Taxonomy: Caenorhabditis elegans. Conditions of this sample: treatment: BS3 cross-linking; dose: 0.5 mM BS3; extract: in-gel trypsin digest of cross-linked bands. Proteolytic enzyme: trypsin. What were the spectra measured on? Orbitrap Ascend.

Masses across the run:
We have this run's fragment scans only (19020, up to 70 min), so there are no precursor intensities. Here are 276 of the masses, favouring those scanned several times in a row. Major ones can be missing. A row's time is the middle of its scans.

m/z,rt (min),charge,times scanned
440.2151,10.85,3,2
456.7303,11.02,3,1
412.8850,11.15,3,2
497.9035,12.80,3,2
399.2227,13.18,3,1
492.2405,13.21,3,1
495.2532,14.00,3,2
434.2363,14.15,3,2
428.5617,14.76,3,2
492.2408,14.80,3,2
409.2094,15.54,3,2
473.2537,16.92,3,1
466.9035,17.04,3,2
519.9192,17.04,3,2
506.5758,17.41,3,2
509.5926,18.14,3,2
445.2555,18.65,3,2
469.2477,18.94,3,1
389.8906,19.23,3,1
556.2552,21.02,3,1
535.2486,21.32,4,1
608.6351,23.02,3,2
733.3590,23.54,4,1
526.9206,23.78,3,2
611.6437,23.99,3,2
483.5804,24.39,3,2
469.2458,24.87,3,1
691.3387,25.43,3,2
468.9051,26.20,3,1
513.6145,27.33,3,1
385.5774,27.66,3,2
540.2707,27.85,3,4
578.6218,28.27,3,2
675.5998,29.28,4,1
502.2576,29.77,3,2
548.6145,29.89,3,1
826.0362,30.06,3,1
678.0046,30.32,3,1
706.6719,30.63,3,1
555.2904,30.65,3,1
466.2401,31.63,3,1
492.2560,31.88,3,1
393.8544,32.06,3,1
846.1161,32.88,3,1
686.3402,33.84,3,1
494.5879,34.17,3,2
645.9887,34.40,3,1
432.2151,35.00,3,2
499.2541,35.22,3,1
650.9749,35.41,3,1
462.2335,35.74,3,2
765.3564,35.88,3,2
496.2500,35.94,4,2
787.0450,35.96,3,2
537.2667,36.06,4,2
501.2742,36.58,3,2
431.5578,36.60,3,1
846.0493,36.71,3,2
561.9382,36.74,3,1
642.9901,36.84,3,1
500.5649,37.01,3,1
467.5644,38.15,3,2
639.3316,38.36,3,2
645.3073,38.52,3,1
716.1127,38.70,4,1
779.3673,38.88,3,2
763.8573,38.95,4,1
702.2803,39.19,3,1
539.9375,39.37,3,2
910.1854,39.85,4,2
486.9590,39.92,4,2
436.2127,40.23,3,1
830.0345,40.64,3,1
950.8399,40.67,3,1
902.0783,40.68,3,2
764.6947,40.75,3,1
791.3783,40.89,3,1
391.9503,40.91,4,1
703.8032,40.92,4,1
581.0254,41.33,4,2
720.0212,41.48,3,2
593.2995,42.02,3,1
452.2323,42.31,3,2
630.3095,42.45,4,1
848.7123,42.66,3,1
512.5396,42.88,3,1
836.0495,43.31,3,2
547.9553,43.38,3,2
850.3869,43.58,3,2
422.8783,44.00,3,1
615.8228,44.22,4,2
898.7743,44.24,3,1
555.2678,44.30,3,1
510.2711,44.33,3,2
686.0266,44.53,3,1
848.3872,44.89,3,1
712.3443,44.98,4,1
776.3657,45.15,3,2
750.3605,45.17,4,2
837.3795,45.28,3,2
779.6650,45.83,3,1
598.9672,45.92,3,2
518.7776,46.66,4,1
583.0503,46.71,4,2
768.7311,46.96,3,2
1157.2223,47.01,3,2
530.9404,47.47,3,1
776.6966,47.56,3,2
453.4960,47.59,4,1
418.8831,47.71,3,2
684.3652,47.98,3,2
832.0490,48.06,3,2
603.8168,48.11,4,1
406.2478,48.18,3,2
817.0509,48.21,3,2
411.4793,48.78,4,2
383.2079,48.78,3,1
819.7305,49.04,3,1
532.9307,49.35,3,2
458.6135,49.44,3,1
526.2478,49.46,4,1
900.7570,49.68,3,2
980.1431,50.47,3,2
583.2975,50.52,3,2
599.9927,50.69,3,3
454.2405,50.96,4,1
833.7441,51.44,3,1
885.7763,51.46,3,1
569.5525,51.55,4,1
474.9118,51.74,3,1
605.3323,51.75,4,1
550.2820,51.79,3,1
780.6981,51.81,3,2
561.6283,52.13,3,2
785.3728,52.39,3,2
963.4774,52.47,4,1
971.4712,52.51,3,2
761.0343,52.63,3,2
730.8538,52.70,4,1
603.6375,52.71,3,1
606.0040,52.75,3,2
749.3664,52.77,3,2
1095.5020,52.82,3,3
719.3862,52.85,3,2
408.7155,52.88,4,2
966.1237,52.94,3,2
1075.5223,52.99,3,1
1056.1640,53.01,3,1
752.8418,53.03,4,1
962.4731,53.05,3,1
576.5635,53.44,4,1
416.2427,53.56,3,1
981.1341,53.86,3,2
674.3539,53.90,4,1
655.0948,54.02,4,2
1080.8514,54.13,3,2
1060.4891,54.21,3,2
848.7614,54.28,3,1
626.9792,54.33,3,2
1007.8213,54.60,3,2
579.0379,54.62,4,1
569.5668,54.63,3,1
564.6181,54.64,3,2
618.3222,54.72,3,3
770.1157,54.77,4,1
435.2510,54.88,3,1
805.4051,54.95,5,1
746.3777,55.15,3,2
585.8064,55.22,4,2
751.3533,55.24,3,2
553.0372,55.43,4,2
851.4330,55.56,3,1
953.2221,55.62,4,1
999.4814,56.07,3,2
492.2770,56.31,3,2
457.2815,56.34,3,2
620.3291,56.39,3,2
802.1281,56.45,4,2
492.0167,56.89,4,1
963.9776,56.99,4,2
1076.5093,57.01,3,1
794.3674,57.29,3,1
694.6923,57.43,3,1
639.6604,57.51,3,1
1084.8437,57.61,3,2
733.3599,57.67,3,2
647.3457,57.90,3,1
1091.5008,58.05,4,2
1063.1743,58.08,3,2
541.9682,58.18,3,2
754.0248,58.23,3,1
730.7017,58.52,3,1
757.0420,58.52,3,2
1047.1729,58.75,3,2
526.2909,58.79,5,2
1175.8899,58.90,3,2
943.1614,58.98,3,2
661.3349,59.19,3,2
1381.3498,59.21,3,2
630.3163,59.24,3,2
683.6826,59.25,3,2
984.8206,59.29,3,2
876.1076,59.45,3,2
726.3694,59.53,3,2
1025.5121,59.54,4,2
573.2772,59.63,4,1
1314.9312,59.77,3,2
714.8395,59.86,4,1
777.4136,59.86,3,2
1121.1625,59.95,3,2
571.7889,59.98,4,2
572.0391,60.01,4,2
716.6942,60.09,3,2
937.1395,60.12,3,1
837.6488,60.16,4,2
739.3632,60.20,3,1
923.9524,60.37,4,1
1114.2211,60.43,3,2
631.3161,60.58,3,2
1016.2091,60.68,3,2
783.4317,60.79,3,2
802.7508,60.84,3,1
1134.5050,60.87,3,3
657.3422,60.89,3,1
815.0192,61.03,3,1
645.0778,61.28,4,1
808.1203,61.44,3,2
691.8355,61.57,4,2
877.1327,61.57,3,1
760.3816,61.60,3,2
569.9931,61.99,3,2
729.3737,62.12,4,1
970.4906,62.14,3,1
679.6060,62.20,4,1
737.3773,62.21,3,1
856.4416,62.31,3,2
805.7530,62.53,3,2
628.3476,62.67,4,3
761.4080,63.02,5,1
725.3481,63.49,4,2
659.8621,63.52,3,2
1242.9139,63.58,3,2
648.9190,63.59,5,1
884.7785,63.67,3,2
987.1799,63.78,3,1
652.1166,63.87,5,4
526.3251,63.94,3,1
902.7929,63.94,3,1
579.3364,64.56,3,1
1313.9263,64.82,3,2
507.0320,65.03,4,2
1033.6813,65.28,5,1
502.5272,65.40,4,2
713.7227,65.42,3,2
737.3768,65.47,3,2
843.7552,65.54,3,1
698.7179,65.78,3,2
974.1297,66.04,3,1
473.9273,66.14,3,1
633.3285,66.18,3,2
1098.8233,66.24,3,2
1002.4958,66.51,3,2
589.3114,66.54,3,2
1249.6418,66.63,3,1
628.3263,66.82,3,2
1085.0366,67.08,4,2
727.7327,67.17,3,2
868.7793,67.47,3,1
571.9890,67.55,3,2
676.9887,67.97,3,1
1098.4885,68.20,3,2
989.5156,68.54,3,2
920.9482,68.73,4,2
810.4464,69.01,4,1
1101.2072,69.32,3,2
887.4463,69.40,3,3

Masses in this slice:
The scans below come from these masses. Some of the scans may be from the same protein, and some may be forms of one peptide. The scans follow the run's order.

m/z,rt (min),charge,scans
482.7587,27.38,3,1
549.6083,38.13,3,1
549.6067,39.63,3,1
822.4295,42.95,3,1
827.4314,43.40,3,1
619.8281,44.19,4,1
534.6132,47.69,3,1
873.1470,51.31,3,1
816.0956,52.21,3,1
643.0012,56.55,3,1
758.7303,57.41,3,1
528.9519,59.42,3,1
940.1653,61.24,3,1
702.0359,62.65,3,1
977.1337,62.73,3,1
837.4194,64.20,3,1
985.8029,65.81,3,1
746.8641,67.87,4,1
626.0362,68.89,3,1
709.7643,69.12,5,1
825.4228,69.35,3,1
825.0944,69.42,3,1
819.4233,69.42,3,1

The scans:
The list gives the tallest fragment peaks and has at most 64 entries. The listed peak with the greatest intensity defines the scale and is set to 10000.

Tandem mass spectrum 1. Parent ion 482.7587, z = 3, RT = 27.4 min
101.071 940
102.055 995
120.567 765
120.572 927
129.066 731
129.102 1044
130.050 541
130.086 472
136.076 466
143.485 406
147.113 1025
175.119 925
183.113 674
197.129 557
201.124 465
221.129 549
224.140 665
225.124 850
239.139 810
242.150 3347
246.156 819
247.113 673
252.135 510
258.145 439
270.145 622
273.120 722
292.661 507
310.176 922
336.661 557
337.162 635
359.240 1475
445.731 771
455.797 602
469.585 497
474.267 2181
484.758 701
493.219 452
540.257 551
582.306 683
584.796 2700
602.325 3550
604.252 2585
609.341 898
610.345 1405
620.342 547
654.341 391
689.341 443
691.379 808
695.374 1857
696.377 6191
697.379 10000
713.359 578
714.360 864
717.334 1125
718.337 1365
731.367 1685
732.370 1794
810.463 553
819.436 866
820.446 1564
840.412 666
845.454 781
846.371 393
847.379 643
Fragment annotation: none
Proposed peptide: no reliable match

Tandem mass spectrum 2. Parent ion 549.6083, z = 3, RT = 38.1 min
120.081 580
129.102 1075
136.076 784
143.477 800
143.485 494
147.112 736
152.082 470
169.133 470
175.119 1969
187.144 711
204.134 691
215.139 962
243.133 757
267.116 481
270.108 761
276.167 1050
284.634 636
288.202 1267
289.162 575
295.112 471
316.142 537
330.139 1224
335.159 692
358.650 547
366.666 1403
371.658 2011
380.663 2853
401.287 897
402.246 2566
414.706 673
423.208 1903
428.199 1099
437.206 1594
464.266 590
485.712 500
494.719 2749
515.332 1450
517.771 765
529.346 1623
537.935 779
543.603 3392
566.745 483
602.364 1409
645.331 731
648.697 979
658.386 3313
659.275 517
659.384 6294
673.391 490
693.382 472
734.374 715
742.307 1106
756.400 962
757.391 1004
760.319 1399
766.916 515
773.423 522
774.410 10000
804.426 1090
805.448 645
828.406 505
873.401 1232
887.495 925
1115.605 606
Fragment annotation: 543.603 (p-18^3); 402.246 (y(3)); 175.119 (y(1)); 515.332 (y(4)); 602.364 (y(5)); 760.319 (b(7)); 742.307 (b(7)-18); 887.495 (y(7)); 136.076 (imm. Y); 289.162 (y(2)); 566.745 (b(10)^2)
Proposed peptide: EAPYDPSK(ac)DSILNR
Estimated probability: 0.35
From: Probable V-type proton ATPase subunit F (vha-9, Q23680), if the peptide is right

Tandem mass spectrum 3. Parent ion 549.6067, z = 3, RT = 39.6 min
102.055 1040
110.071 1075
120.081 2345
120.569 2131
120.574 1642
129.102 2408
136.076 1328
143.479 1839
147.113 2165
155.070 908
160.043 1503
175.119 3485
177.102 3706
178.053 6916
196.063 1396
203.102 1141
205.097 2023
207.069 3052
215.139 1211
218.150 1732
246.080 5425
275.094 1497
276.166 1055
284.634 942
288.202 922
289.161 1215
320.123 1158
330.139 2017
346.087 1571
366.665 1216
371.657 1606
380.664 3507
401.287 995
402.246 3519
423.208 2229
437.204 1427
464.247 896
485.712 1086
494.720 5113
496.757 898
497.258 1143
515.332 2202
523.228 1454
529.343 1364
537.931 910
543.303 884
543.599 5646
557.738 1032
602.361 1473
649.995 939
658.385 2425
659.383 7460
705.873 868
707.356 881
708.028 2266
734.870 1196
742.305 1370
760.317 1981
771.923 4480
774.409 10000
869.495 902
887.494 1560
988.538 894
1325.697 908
Fragment annotation: 543.599 (p-18^3); 402.246 (y(3)); 175.119 (y(1)); 515.332 (y(4)); 760.317 (b(7)); 887.494 (y(7)); 602.361 (y(5)); 523.228 (b(9)^2); 742.305 (b(7)-18); 136.076 (imm. Y); 289.161 (y(2)); 102.055 (a(1)); 557.738 (b(10)-18^2)
Proposed peptide: EAPYDPSK(ac)DSILNR
Estimated probability: 0.40
From: Probable V-type proton ATPase subunit F (vha-9, Q23680), if the peptide is right

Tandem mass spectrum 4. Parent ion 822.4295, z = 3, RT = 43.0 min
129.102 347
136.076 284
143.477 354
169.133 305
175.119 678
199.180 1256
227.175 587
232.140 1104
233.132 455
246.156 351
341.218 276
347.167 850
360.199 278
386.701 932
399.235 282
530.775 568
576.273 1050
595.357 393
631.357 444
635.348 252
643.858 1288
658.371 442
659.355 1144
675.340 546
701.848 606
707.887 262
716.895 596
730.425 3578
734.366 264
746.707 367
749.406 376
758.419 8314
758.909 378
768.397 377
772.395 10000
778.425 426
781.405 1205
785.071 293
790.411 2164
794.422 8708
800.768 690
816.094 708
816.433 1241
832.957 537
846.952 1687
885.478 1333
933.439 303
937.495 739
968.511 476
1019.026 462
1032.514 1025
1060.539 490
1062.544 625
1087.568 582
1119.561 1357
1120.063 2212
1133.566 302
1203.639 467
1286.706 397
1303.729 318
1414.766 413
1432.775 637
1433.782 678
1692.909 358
Fragment annotation: none
Proposed peptide: unidentified

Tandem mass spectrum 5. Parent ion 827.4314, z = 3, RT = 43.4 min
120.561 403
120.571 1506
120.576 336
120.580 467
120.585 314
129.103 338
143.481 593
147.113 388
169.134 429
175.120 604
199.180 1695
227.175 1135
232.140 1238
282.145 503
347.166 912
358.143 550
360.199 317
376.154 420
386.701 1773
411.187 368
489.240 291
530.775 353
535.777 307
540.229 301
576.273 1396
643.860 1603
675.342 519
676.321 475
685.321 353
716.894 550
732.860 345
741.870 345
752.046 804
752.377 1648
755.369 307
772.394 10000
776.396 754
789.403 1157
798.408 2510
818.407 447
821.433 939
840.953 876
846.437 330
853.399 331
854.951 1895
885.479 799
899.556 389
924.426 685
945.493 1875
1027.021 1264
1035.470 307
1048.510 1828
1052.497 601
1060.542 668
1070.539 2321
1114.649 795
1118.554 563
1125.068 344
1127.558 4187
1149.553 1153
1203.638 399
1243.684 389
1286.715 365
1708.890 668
Fragment annotation: none
Proposed peptide: no reliable match

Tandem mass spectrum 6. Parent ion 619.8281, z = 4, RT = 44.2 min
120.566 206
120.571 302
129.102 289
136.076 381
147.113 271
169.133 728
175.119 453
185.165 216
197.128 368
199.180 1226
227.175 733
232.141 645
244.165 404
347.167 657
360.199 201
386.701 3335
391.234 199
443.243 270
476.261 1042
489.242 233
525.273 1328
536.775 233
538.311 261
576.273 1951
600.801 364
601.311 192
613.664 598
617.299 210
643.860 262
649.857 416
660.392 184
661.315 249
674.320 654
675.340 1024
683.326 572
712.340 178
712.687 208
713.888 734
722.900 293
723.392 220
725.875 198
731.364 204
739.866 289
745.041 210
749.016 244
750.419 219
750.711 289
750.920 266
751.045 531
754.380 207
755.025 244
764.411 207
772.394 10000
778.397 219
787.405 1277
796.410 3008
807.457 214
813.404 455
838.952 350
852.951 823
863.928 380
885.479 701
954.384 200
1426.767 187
Fragment annotation: none
Proposed peptide: no reliable match

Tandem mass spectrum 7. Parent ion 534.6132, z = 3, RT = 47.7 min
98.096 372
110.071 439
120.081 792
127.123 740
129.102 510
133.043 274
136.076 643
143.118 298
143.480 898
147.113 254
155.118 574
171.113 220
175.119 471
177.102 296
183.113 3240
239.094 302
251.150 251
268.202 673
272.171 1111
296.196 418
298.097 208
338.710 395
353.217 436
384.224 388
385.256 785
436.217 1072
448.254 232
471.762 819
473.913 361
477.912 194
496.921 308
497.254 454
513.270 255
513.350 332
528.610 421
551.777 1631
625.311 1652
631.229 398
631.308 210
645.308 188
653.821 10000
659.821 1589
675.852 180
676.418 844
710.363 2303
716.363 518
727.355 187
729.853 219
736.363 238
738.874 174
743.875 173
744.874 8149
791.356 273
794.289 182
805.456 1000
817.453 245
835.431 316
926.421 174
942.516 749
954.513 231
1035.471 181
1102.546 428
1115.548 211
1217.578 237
Fragment annotation: none
Proposed peptide: unassigned

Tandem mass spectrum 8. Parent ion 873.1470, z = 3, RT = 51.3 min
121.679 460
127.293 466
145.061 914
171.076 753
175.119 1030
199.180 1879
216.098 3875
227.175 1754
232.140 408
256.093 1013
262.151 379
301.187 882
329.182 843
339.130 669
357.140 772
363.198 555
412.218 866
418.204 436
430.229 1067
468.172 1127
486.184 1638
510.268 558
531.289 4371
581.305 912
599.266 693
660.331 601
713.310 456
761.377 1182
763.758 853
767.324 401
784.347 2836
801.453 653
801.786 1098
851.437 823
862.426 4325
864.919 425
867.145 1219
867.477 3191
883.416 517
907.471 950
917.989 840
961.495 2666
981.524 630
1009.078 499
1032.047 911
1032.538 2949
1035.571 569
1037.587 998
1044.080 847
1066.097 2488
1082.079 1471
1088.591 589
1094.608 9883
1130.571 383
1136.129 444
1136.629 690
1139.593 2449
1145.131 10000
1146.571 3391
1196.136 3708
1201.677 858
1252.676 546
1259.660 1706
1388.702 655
Fragment annotation: none
Proposed peptide: no peptide assigned

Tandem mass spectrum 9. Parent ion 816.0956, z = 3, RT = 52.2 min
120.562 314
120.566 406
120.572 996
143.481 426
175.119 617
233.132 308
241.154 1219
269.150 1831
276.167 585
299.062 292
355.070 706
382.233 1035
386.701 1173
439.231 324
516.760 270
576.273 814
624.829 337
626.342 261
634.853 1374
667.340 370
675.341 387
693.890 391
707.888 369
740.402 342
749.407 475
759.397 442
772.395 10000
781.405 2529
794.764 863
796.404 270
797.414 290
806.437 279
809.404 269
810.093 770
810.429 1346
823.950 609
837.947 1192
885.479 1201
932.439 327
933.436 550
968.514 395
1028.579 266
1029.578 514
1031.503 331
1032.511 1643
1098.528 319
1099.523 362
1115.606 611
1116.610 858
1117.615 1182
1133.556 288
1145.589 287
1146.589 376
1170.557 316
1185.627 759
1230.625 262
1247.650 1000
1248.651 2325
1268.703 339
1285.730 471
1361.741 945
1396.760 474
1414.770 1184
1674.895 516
Fragment annotation: none
Proposed peptide: not identified

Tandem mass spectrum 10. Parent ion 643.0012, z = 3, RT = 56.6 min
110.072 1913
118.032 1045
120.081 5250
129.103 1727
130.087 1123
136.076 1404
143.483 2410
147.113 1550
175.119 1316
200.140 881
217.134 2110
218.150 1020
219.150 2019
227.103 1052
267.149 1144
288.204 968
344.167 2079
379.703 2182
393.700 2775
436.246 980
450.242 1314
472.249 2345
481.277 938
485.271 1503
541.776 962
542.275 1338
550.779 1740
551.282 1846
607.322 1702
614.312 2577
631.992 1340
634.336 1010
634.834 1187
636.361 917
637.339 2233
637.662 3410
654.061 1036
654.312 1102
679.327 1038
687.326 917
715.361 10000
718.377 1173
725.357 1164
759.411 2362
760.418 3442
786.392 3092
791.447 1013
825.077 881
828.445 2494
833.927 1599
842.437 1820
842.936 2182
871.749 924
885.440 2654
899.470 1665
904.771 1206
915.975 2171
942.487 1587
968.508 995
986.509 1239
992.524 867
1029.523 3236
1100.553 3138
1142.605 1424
Fragment annotation: none
Proposed peptide: no confident match

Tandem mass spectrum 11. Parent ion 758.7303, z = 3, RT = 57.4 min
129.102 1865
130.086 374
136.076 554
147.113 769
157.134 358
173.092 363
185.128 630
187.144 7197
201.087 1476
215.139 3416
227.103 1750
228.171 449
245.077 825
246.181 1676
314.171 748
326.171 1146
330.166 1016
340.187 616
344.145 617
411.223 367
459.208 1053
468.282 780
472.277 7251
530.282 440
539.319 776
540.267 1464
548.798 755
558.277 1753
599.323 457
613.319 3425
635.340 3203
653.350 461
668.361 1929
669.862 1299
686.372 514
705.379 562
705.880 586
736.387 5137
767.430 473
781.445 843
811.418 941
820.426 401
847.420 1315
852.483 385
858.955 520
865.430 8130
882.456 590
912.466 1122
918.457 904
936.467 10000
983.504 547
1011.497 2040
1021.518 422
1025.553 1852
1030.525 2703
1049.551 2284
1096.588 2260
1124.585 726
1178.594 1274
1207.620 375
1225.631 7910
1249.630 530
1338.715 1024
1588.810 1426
Fragment annotation: none
Proposed peptide: unknown

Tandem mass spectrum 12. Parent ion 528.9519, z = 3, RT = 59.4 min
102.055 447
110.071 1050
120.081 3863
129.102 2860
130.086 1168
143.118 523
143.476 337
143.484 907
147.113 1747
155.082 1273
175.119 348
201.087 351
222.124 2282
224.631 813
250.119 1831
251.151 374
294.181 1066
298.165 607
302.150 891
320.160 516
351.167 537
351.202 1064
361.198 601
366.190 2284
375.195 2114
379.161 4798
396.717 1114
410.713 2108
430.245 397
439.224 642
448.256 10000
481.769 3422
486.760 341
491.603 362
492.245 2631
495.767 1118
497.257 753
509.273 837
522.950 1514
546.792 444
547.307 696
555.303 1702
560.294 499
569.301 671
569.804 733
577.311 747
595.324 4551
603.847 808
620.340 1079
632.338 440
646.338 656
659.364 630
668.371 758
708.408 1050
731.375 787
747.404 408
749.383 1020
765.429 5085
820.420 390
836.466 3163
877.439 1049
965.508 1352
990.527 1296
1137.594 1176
Fragment annotation: none
Proposed peptide: unidentified

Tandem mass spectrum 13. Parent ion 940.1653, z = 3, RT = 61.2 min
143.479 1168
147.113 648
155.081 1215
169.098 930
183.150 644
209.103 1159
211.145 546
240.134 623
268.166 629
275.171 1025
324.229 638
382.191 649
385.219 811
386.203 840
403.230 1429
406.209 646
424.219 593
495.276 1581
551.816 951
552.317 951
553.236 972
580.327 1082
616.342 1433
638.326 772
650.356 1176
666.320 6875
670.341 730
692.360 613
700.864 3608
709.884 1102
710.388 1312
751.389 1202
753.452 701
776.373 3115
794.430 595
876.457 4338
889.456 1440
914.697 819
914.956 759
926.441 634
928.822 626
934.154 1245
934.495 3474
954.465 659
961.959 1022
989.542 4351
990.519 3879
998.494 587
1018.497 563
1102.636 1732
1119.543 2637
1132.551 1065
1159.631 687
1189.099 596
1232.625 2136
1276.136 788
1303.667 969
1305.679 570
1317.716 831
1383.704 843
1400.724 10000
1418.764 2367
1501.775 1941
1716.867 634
Fragment annotation: none
Proposed peptide: no confident match

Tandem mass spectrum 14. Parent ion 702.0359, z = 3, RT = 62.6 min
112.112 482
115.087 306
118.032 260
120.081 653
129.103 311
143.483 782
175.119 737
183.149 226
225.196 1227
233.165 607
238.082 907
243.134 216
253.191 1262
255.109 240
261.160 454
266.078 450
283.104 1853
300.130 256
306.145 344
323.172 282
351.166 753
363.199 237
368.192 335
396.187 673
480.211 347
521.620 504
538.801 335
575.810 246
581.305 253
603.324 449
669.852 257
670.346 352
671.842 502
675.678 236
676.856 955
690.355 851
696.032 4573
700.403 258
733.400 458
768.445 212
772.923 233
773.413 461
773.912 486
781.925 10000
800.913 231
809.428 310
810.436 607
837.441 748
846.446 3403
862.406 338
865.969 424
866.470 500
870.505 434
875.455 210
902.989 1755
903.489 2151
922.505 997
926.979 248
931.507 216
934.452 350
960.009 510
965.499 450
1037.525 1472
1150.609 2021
Fragment annotation: none
Proposed peptide: no peptide assigned

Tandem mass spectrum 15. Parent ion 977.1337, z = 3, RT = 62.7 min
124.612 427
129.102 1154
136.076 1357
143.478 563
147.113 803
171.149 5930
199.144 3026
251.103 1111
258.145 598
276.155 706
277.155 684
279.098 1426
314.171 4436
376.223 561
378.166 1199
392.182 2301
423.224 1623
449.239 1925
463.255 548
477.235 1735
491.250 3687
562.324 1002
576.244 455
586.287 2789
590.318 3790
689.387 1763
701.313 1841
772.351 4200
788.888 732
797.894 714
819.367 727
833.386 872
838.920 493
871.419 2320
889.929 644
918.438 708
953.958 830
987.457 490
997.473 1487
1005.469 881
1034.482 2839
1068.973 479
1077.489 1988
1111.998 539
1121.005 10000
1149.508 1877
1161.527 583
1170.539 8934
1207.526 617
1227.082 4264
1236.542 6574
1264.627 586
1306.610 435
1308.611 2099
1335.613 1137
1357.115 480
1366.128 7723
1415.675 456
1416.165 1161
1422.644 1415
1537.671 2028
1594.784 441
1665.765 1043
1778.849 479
Fragment annotation: 1121.005 (y(20)^2); 1170.539 (y(21)^2); 1366.128 (y(24)^2); 1236.542 (y(10)); 171.149 (a(2)); 314.171 (b(3)); 1227.082 (y(22)^2); 772.351 (y(6)); 590.318 (b(5)); 491.250 (int. VDYL); 199.144 (b(2)); 1034.482 (y(8)); 586.287 (y(4)); 871.419 (y(7)); 392.182 (int. DYL); 1308.611 (y(23)^2); 1537.671 (y(13)); 1077.489 (y(19)^2); 449.239 (a(4)); 1149.508 (y(9)); 701.313 (y(5)); 689.387 (b(6)); 477.235 (b(4)); 423.224 (y(3)); 997.473 (y(18)^2); 279.098 (int. DY); 1422.644 (y(12)); 136.076 (imm. Y); 378.166 (y(6)-17^2); 129.102 (y(1)-18); 1335.613 (y(11)); 251.103 (int. DY-28); 1665.765 (y(14)); 562.324 (a(5)); 1005.469 (b(9)-18); 833.386 (y(14)^2); 953.958 (y(17)^2); 147.113 (y(1)); 788.888 (b(15)-18^2); 797.894 (b(15)^2); 918.438 (b(8)-18); 276.155 (y(2)); 277.155 (int. YL); 889.929 (y(15)^2); 258.145 (y(2)-18); 1264.627 (b(12)); 1161.527 (y(21)-18^2); 376.223 (int. YLV); 463.255 (int. YLVS); 1111.998 (y(20)-18^2); 838.920 (b(16)-17^2); 1357.115 (y(24)-18^2); 1778.849 (y(15)); 1068.973 (y(19)-17^2); 1594.784 (b(15))
Proposed peptide: VVDYLVSC(cam)SGALKDSVSDYVADYFEK
Estimated probability: 0.99
From: Condensin complex subunit 1 (dpy-28, Q9U2M1)

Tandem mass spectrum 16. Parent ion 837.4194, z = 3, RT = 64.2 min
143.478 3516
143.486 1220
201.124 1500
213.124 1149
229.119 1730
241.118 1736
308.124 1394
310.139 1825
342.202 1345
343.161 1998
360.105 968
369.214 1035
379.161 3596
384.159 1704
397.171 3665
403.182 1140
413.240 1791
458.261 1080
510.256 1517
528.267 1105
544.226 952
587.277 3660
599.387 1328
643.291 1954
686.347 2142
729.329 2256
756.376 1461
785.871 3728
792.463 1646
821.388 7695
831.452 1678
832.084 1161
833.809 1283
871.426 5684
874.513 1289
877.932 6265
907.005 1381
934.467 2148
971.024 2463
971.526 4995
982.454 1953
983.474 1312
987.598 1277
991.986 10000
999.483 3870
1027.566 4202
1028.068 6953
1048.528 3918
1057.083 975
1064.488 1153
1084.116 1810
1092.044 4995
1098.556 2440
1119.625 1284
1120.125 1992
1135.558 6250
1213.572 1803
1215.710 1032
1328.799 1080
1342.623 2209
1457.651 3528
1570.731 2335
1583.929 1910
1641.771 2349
Fragment annotation: none
Proposed peptide: no confident match

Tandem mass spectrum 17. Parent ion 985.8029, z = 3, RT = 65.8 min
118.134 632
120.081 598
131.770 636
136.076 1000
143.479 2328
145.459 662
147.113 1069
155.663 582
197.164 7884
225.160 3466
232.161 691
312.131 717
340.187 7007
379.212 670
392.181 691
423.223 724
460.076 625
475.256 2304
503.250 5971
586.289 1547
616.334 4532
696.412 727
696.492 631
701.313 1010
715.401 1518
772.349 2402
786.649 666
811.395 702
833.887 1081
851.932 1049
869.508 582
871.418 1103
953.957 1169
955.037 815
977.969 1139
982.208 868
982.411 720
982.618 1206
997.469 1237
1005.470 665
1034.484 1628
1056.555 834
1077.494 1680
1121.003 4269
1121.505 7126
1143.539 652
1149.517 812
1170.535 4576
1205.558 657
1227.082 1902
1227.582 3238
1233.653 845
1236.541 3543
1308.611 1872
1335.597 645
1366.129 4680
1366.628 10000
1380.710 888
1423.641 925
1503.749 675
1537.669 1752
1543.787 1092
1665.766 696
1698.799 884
Against scan 15, this peptide measures about 26.01 Da heavier. Shared peaks include scan 15's y(17)^2, y(18)^2, y(19)^2, y(20)^2, y(21)^2, y(22)^2, y(23)^2 and y(24)^2. Moved by the same mass: scan 15's b(3) to 340.187, b(4) to 503.250, b(5) to 616.334, b(6) to 715.401.
Fragment annotation: 1366.628 (y(24)^2 iso1); 197.164 (a(2)); 1121.505 (y(20)^2 iso1); 340.187 (b(3)); 503.250 (b(4)); 1366.129 (y(24)^2); 1170.535 (y(21)^2); 616.334 (b(5)); 1121.003 (y(20)^2); 1236.541 (y(10)); 225.160 (b(2)); 1227.582 (y(22)^2 iso1); 772.349 (y(6)); 475.256 (a(4)); 1227.082 (y(22)^2); 1308.611 (y(23)^2); 1537.669 (y(13)); 1077.494 (y(19)^2); 1034.484 (y(8)); 586.289 (y(4)); 715.401 (b(6)); 997.469 (y(18)^2); 953.957 (y(17)^2); 871.418 (y(7)); 147.113 (y(1)); 701.313 (y(5)); 136.076 (imm. Y); 1149.517 (y(9)); 423.223 (y(3)); 1665.766 (y(14)); 392.181 (int. DYL); 120.081 (imm. F)
Proposed peptide: (+26)-VVDYLVSC(cam)SGALKDSVSDYVADYFEK
Estimated probability: 0.85
From: Condensin complex subunit 1 (dpy-28, Q9U2M1)

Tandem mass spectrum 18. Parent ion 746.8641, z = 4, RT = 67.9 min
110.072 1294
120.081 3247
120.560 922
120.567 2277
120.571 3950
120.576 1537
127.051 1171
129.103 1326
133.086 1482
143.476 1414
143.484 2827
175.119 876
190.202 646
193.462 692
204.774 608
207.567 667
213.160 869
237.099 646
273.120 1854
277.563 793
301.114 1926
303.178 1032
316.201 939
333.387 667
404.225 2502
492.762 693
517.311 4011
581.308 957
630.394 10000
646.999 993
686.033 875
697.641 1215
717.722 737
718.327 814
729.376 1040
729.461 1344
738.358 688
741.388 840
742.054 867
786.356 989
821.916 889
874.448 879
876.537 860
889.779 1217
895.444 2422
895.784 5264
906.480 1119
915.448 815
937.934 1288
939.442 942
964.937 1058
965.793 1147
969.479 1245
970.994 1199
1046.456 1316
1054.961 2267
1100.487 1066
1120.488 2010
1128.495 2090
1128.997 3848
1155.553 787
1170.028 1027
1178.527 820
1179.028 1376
Fragment annotation: 630.394 (y(5)); 895.784 (y(24)^3 iso1); 517.311 (y(4)); 1128.997 (b(20)^2 iso1); 120.081 (imm. F); 404.225 (y(3)); 895.444 (y(24)^3); 1054.961 (b(19)^2); 1128.495 (b(20)^2); 301.114 (b(2)); 273.120 (a(2)); 729.461 (y(6)); 1046.456 (b(19)-17^2); 110.072 (imm. H); 937.934 (b(17)^2); 303.178 (y(2)); 175.119 (y(1)); 876.537 (y(7))
Proposed peptide: (cam)-NESGEDHSVDVELVHAVSM(ox)FVILTQR
Estimated probability: 0.35
From: Condensin complex subunit 1 (dpy-28, Q9U2M1), if the peptide is right

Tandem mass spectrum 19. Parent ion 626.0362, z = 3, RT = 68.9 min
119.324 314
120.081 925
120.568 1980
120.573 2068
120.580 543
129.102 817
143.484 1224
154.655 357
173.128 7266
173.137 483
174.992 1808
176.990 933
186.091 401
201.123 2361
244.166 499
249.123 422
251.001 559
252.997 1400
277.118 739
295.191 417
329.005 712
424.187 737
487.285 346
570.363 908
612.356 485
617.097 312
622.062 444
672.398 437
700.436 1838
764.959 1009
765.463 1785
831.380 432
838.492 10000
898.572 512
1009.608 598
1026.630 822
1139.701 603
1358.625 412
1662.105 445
Fragment annotation: 838.492 (y(13)^2); 173.128 (a(2)); 201.123 (b(2)); 700.436 (y(11)^2); 765.463 (y(12)^2 iso1); 764.959 (y(12)^2); 120.081 (imm. F); 570.363 (y(9)^2); 1026.630 (y(8)); 129.102 (y(1)-18); 277.118 (int. FE); 424.187 (int. FEF); 1009.608 (y(8)-17); 898.572 (y(7)); 244.166 (y(2)); 672.398 (y(5)); 249.123 (int. FE-28); 487.285 (y(4))
Proposed peptide: TVFEFLIQLLK(cam)DKPK
Estimated probability: 0.50
Alternatives: TVFEFLIQLLKDK(cam)PK - 0.15; TVFEFLIQLLKD(cam)KPK - 0.05
From: Condensin complex subunit 1 (dpy-28, Q9U2M1), if the peptide is right

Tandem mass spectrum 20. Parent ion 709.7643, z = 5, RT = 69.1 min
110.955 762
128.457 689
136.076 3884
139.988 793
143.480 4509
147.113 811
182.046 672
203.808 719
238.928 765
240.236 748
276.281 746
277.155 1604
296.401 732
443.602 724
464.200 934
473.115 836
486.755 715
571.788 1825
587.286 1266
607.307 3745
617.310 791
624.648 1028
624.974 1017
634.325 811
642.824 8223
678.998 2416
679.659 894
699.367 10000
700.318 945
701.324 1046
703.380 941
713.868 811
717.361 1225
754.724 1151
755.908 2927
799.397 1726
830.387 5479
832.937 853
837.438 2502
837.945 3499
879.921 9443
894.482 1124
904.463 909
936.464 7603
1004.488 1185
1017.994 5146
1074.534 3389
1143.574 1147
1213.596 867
Fragment annotation: 699.367 (y(13)^2); 879.921 (b(16)^2); 642.824 (y(12)^2); 936.464 (b(17)^2); 830.387 (b(15)^2); 1017.994 (b(18)^2); 136.076 (imm. Y); 607.307 (y(11)^2); 837.945 (y(15)^2 iso1); 1074.534 (b(19)^2); 755.908 (y(14)^2); 837.438 (y(15)^2); 678.998 (b(18)^3); 571.788 (y(10)^2); 799.397 (y(7)); 277.155 (int. IY); 624.648 (b(17)^3); 700.318 (y(6)); 464.200 (y(4)); 1213.596 (y(11)); 147.113 (y(1))
Proposed peptide: AM(ox)NGVTEKDRPSVEEVIYLLAATELVHVDSDK
Estimated probability: 0.90
From: Condensin complex subunit 1 (dpy-28, Q9U2M1)

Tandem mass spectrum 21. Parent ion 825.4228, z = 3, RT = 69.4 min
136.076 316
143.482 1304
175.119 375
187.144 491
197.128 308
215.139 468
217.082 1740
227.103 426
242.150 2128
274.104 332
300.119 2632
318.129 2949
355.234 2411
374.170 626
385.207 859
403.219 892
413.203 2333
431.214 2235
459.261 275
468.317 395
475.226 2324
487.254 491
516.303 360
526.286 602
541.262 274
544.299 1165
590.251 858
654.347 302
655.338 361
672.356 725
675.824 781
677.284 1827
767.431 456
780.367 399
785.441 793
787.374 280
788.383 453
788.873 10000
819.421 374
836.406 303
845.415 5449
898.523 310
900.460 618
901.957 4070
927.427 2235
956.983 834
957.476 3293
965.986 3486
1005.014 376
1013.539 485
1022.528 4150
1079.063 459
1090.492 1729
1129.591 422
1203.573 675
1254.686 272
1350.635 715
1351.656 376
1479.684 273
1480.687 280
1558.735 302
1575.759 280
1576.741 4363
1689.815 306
Fragment annotation: 788.873 (y(13)^2); 845.415 (y(14)^2); 1576.741 (y(13)); 1022.528 (y(17)^2); 901.957 (y(15)^2); 965.986 (y(16)^2); 957.476 (y(16)-17^2); 318.129 (b(3)); 300.119 (b(3)-18); 355.234 (int. IIQ); 413.203 (b(4)-18); 475.226 (y(4)); 431.214 (b(4)); 927.427 (y(8)); 242.150 (int. IQ); 677.284 (y(6)); 217.082 (b(2)); 1090.492 (y(9)); 544.299 (b(5)); 403.219 (a(4)); 590.251 (y(5)); 956.983 (y(16)-18^2); 785.441 (b(7)); 675.824 (y(11)^2); 672.356 (b(6)); 1350.635 (y(11)); 1203.573 (y(10)); 374.170 (int. PEF); 526.286 (b(5)-18); 187.144 (int. TI-28); 487.254 (int. LPEF); 215.139 (int. TI); 1079.063 (y(18)^2); 767.431 (b(7)-18); 227.103 (int. PE); 1129.591 (y(19)^2); 468.317 (int. IIQL); 175.119 (y(1)); 819.421 (p-18^3); 516.303 (a(5)); 136.076 (imm. Y); 898.523 (b(8)); 197.128 (int. TI-18); 1689.815 (y(14)); 836.406 (y(14)-18^2); 1558.735 (y(13)-18); 654.347 (b(6)-18); 787.374 (int. PEFLYH); 1480.687 (y(12) iso1); 1479.684 (y(12))
Proposed peptide: TDTIIQLLPEFLYHLSN(deam)GNER
Estimated probability: 0.99
From: Condensin complex subunit 1 (dpy-28, Q9U2M1)

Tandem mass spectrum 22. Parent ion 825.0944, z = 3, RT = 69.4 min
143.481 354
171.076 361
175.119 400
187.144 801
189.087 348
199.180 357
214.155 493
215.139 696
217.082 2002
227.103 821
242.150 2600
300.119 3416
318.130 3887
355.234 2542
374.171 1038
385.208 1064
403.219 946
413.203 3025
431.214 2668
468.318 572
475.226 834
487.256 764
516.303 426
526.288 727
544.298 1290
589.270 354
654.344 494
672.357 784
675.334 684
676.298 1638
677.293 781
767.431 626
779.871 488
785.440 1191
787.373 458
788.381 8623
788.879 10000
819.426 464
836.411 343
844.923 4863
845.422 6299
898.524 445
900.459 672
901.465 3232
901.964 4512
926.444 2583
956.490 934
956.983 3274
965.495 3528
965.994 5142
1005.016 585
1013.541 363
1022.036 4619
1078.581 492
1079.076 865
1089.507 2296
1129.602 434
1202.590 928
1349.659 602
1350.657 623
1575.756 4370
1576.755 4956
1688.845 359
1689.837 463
Compared with scan 21, the neutral mass is about 0.99 Da lighter. Shared peaks include that scan's b(3), b(4), b(5), b(6), b(7), b(8), y(1) and y(4). Moved by the same mass: that scan's y(5) to 589.270, y(6) to 676.298, y(8) to 926.444, y(9) to 1089.507, y(10) to 1202.590.
Fragment annotation: 788.879 (y(13)^2 iso1); 788.381 (y(13)^2); 845.422 (y(14)^2 iso1); 965.994 (y(16)^2 iso1); 1576.755 (y(13) iso1); 844.923 (y(14)^2); 1022.036 (y(17)^2); 901.964 (y(15)^2 iso1); 1575.756 (y(13)); 318.130 (b(3)); 965.495 (y(16)^2); 300.119 (b(3)-18); 956.983 (y(16)-17^2); 901.465 (y(15)^2); 413.203 (b(4)-18); 431.214 (b(4)); 242.150 (int. IQ); 926.444 (y(8)); 355.234 (int. IIQ); 1089.507 (y(9)); 217.082 (b(2)); 676.298 (y(6)); 544.298 (b(5)); 785.440 (b(7)); 374.171 (int. PEF); 403.219 (a(4)); 956.490 (y(16)-18^2); 1202.590 (y(10)); 1079.076 (y(18)^2 iso1); 475.226 (y(4)); 227.103 (int. PE); 187.144 (int. TI-28); 672.357 (b(6)); 487.256 (int. LPEF); 526.288 (b(5)-18); 215.139 (int. TI); 675.334 (y(11)^2); 767.431 (b(7)-18); 1350.657 (y(11) iso1); 1349.659 (y(11)); 468.318 (int. IIQL); 654.344 (b(6)-18); 214.155 (int. IQ-28); 1078.581 (y(18)^2); 779.871 (y(13)-17^2); 819.426 (p-17^3); 1689.837 (y(14) iso1); 787.373 (int. PEFLYH); 898.524 (b(8)); 516.303 (a(5)); 175.119 (y(1)); 1688.845 (y(14)); 589.270 (y(5)); 189.087 (a(2)); 836.411 (y(14)-17^2)
Proposed peptide: TDTIIQLLPEFLYHLSNGNER
Estimated probability: 0.99
From: Condensin complex subunit 1 (dpy-28, Q9U2M1)

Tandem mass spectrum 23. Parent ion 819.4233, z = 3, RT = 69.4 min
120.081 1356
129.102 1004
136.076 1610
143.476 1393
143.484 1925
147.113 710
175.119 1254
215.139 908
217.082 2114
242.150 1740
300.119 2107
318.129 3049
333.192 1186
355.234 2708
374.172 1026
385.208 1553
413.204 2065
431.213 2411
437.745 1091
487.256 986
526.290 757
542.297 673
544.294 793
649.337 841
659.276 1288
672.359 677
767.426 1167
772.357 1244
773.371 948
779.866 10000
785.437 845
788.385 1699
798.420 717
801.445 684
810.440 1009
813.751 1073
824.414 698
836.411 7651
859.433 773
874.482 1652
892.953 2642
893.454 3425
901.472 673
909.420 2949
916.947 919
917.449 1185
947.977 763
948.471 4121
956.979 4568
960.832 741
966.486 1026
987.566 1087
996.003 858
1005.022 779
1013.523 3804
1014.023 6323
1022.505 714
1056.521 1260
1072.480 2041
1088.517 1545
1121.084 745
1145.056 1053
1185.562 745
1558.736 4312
Fragment annotation: 779.866 (y(13)^2); 836.411 (y(14)^2); 1014.023 (y(17)^2 iso1); 956.979 (y(16)^2); 1558.736 (y(13)); 948.471 (y(16)-17^2); 1013.523 (y(17)^2); 893.454 (y(15)^2 iso1); 318.129 (b(3)); 909.420 (y(8)); 355.234 (int. IIQ); 892.953 (y(15)^2); 431.213 (b(4)); 217.082 (b(2)); 300.119 (b(3)-18); 413.204 (b(4)-18); 1072.480 (y(9)); 242.150 (int. IQ); 136.076 (imm. Y); 120.081 (imm. F); 659.276 (y(6)); 175.119 (y(1)); 772.357 (y(7)); 767.426 (b(7)-18); 813.751 (p-17^3); 374.172 (int. PEF); 487.256 (int. LPEF); 215.139 (int. TI); 785.437 (b(7)); 544.294 (b(5)); 1005.022 (y(17)-17^2); 947.977 (y(16)-18^2); 526.290 (b(5)-18); 1185.562 (y(10)); 672.359 (b(6))
Proposed peptide: TDTIIQLLPEFLYHLSNGN(-nh3)ER
Estimated probability: 0.40
Alternatives: TDTIIQLLPEFLYHLSN(-nh3)GNER - 0.35
From: Condensin complex subunit 1 (dpy-28, Q9U2M1), if the peptide is right

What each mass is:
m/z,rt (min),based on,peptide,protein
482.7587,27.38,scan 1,not assigned,-
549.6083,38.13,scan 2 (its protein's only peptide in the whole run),EAPYDPSK(ac)DSILNR (only a guess),"vha-9, if the peptide is right (rests on one peptide)"
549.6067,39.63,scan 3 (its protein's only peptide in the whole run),EAPYDPSK(ac)DSILNR (only a guess),"vha-9, if the peptide is right (rests on one peptide)"
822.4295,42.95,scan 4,not assigned,-
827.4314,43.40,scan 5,not assigned,-
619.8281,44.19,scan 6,not assigned,-
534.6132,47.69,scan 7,not assigned,-
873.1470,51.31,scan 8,not assigned,-
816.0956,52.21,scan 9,not assigned,-
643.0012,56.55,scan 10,not assigned,-
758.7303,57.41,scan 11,not assigned,-
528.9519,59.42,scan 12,not assigned,-
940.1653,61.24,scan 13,not assigned,-
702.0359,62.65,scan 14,not assigned,-
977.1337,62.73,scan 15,VVDYLVSC(cam)SGALKDSVSDYVADYFEK,dpy-28
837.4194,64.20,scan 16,not assigned,-
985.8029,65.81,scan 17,(+26)-VVDYLVSC(cam)SGALKDSVSDYVADYFEK,dpy-28
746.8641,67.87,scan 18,(cam)-NESGEDHSVDVELVHAVSM(ox)FVILTQR (only a guess),"dpy-28, if the peptide is right"
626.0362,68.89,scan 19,TVFEFLIQLLK(cam)DKPK (uncertain),"dpy-28, if the peptide is right"
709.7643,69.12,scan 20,AM(ox)NGVTEKDRPSVEEVIYLLAATELVHVDSDK,dpy-28
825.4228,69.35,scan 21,TDTIIQLLPEFLYHLSN(deam)GNER,dpy-28
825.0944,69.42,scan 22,TDTIIQLLPEFLYHLSNGNER,dpy-28
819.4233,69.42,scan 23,TDTIIQLLPEFLYHLSNGN(-nh3)ER (only a guess),"dpy-28, if the peptide is right"

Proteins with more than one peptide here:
- Scans 15, 17, 20, 21 and 22: 3 peptides of Condensin complex subunit 1 (dpy-28, Q9U2M1). These scans cover residues 109-134, 788-819 and 1268-1288 of its 1499 residues. Scans 18, 19 and 23 may belong here too.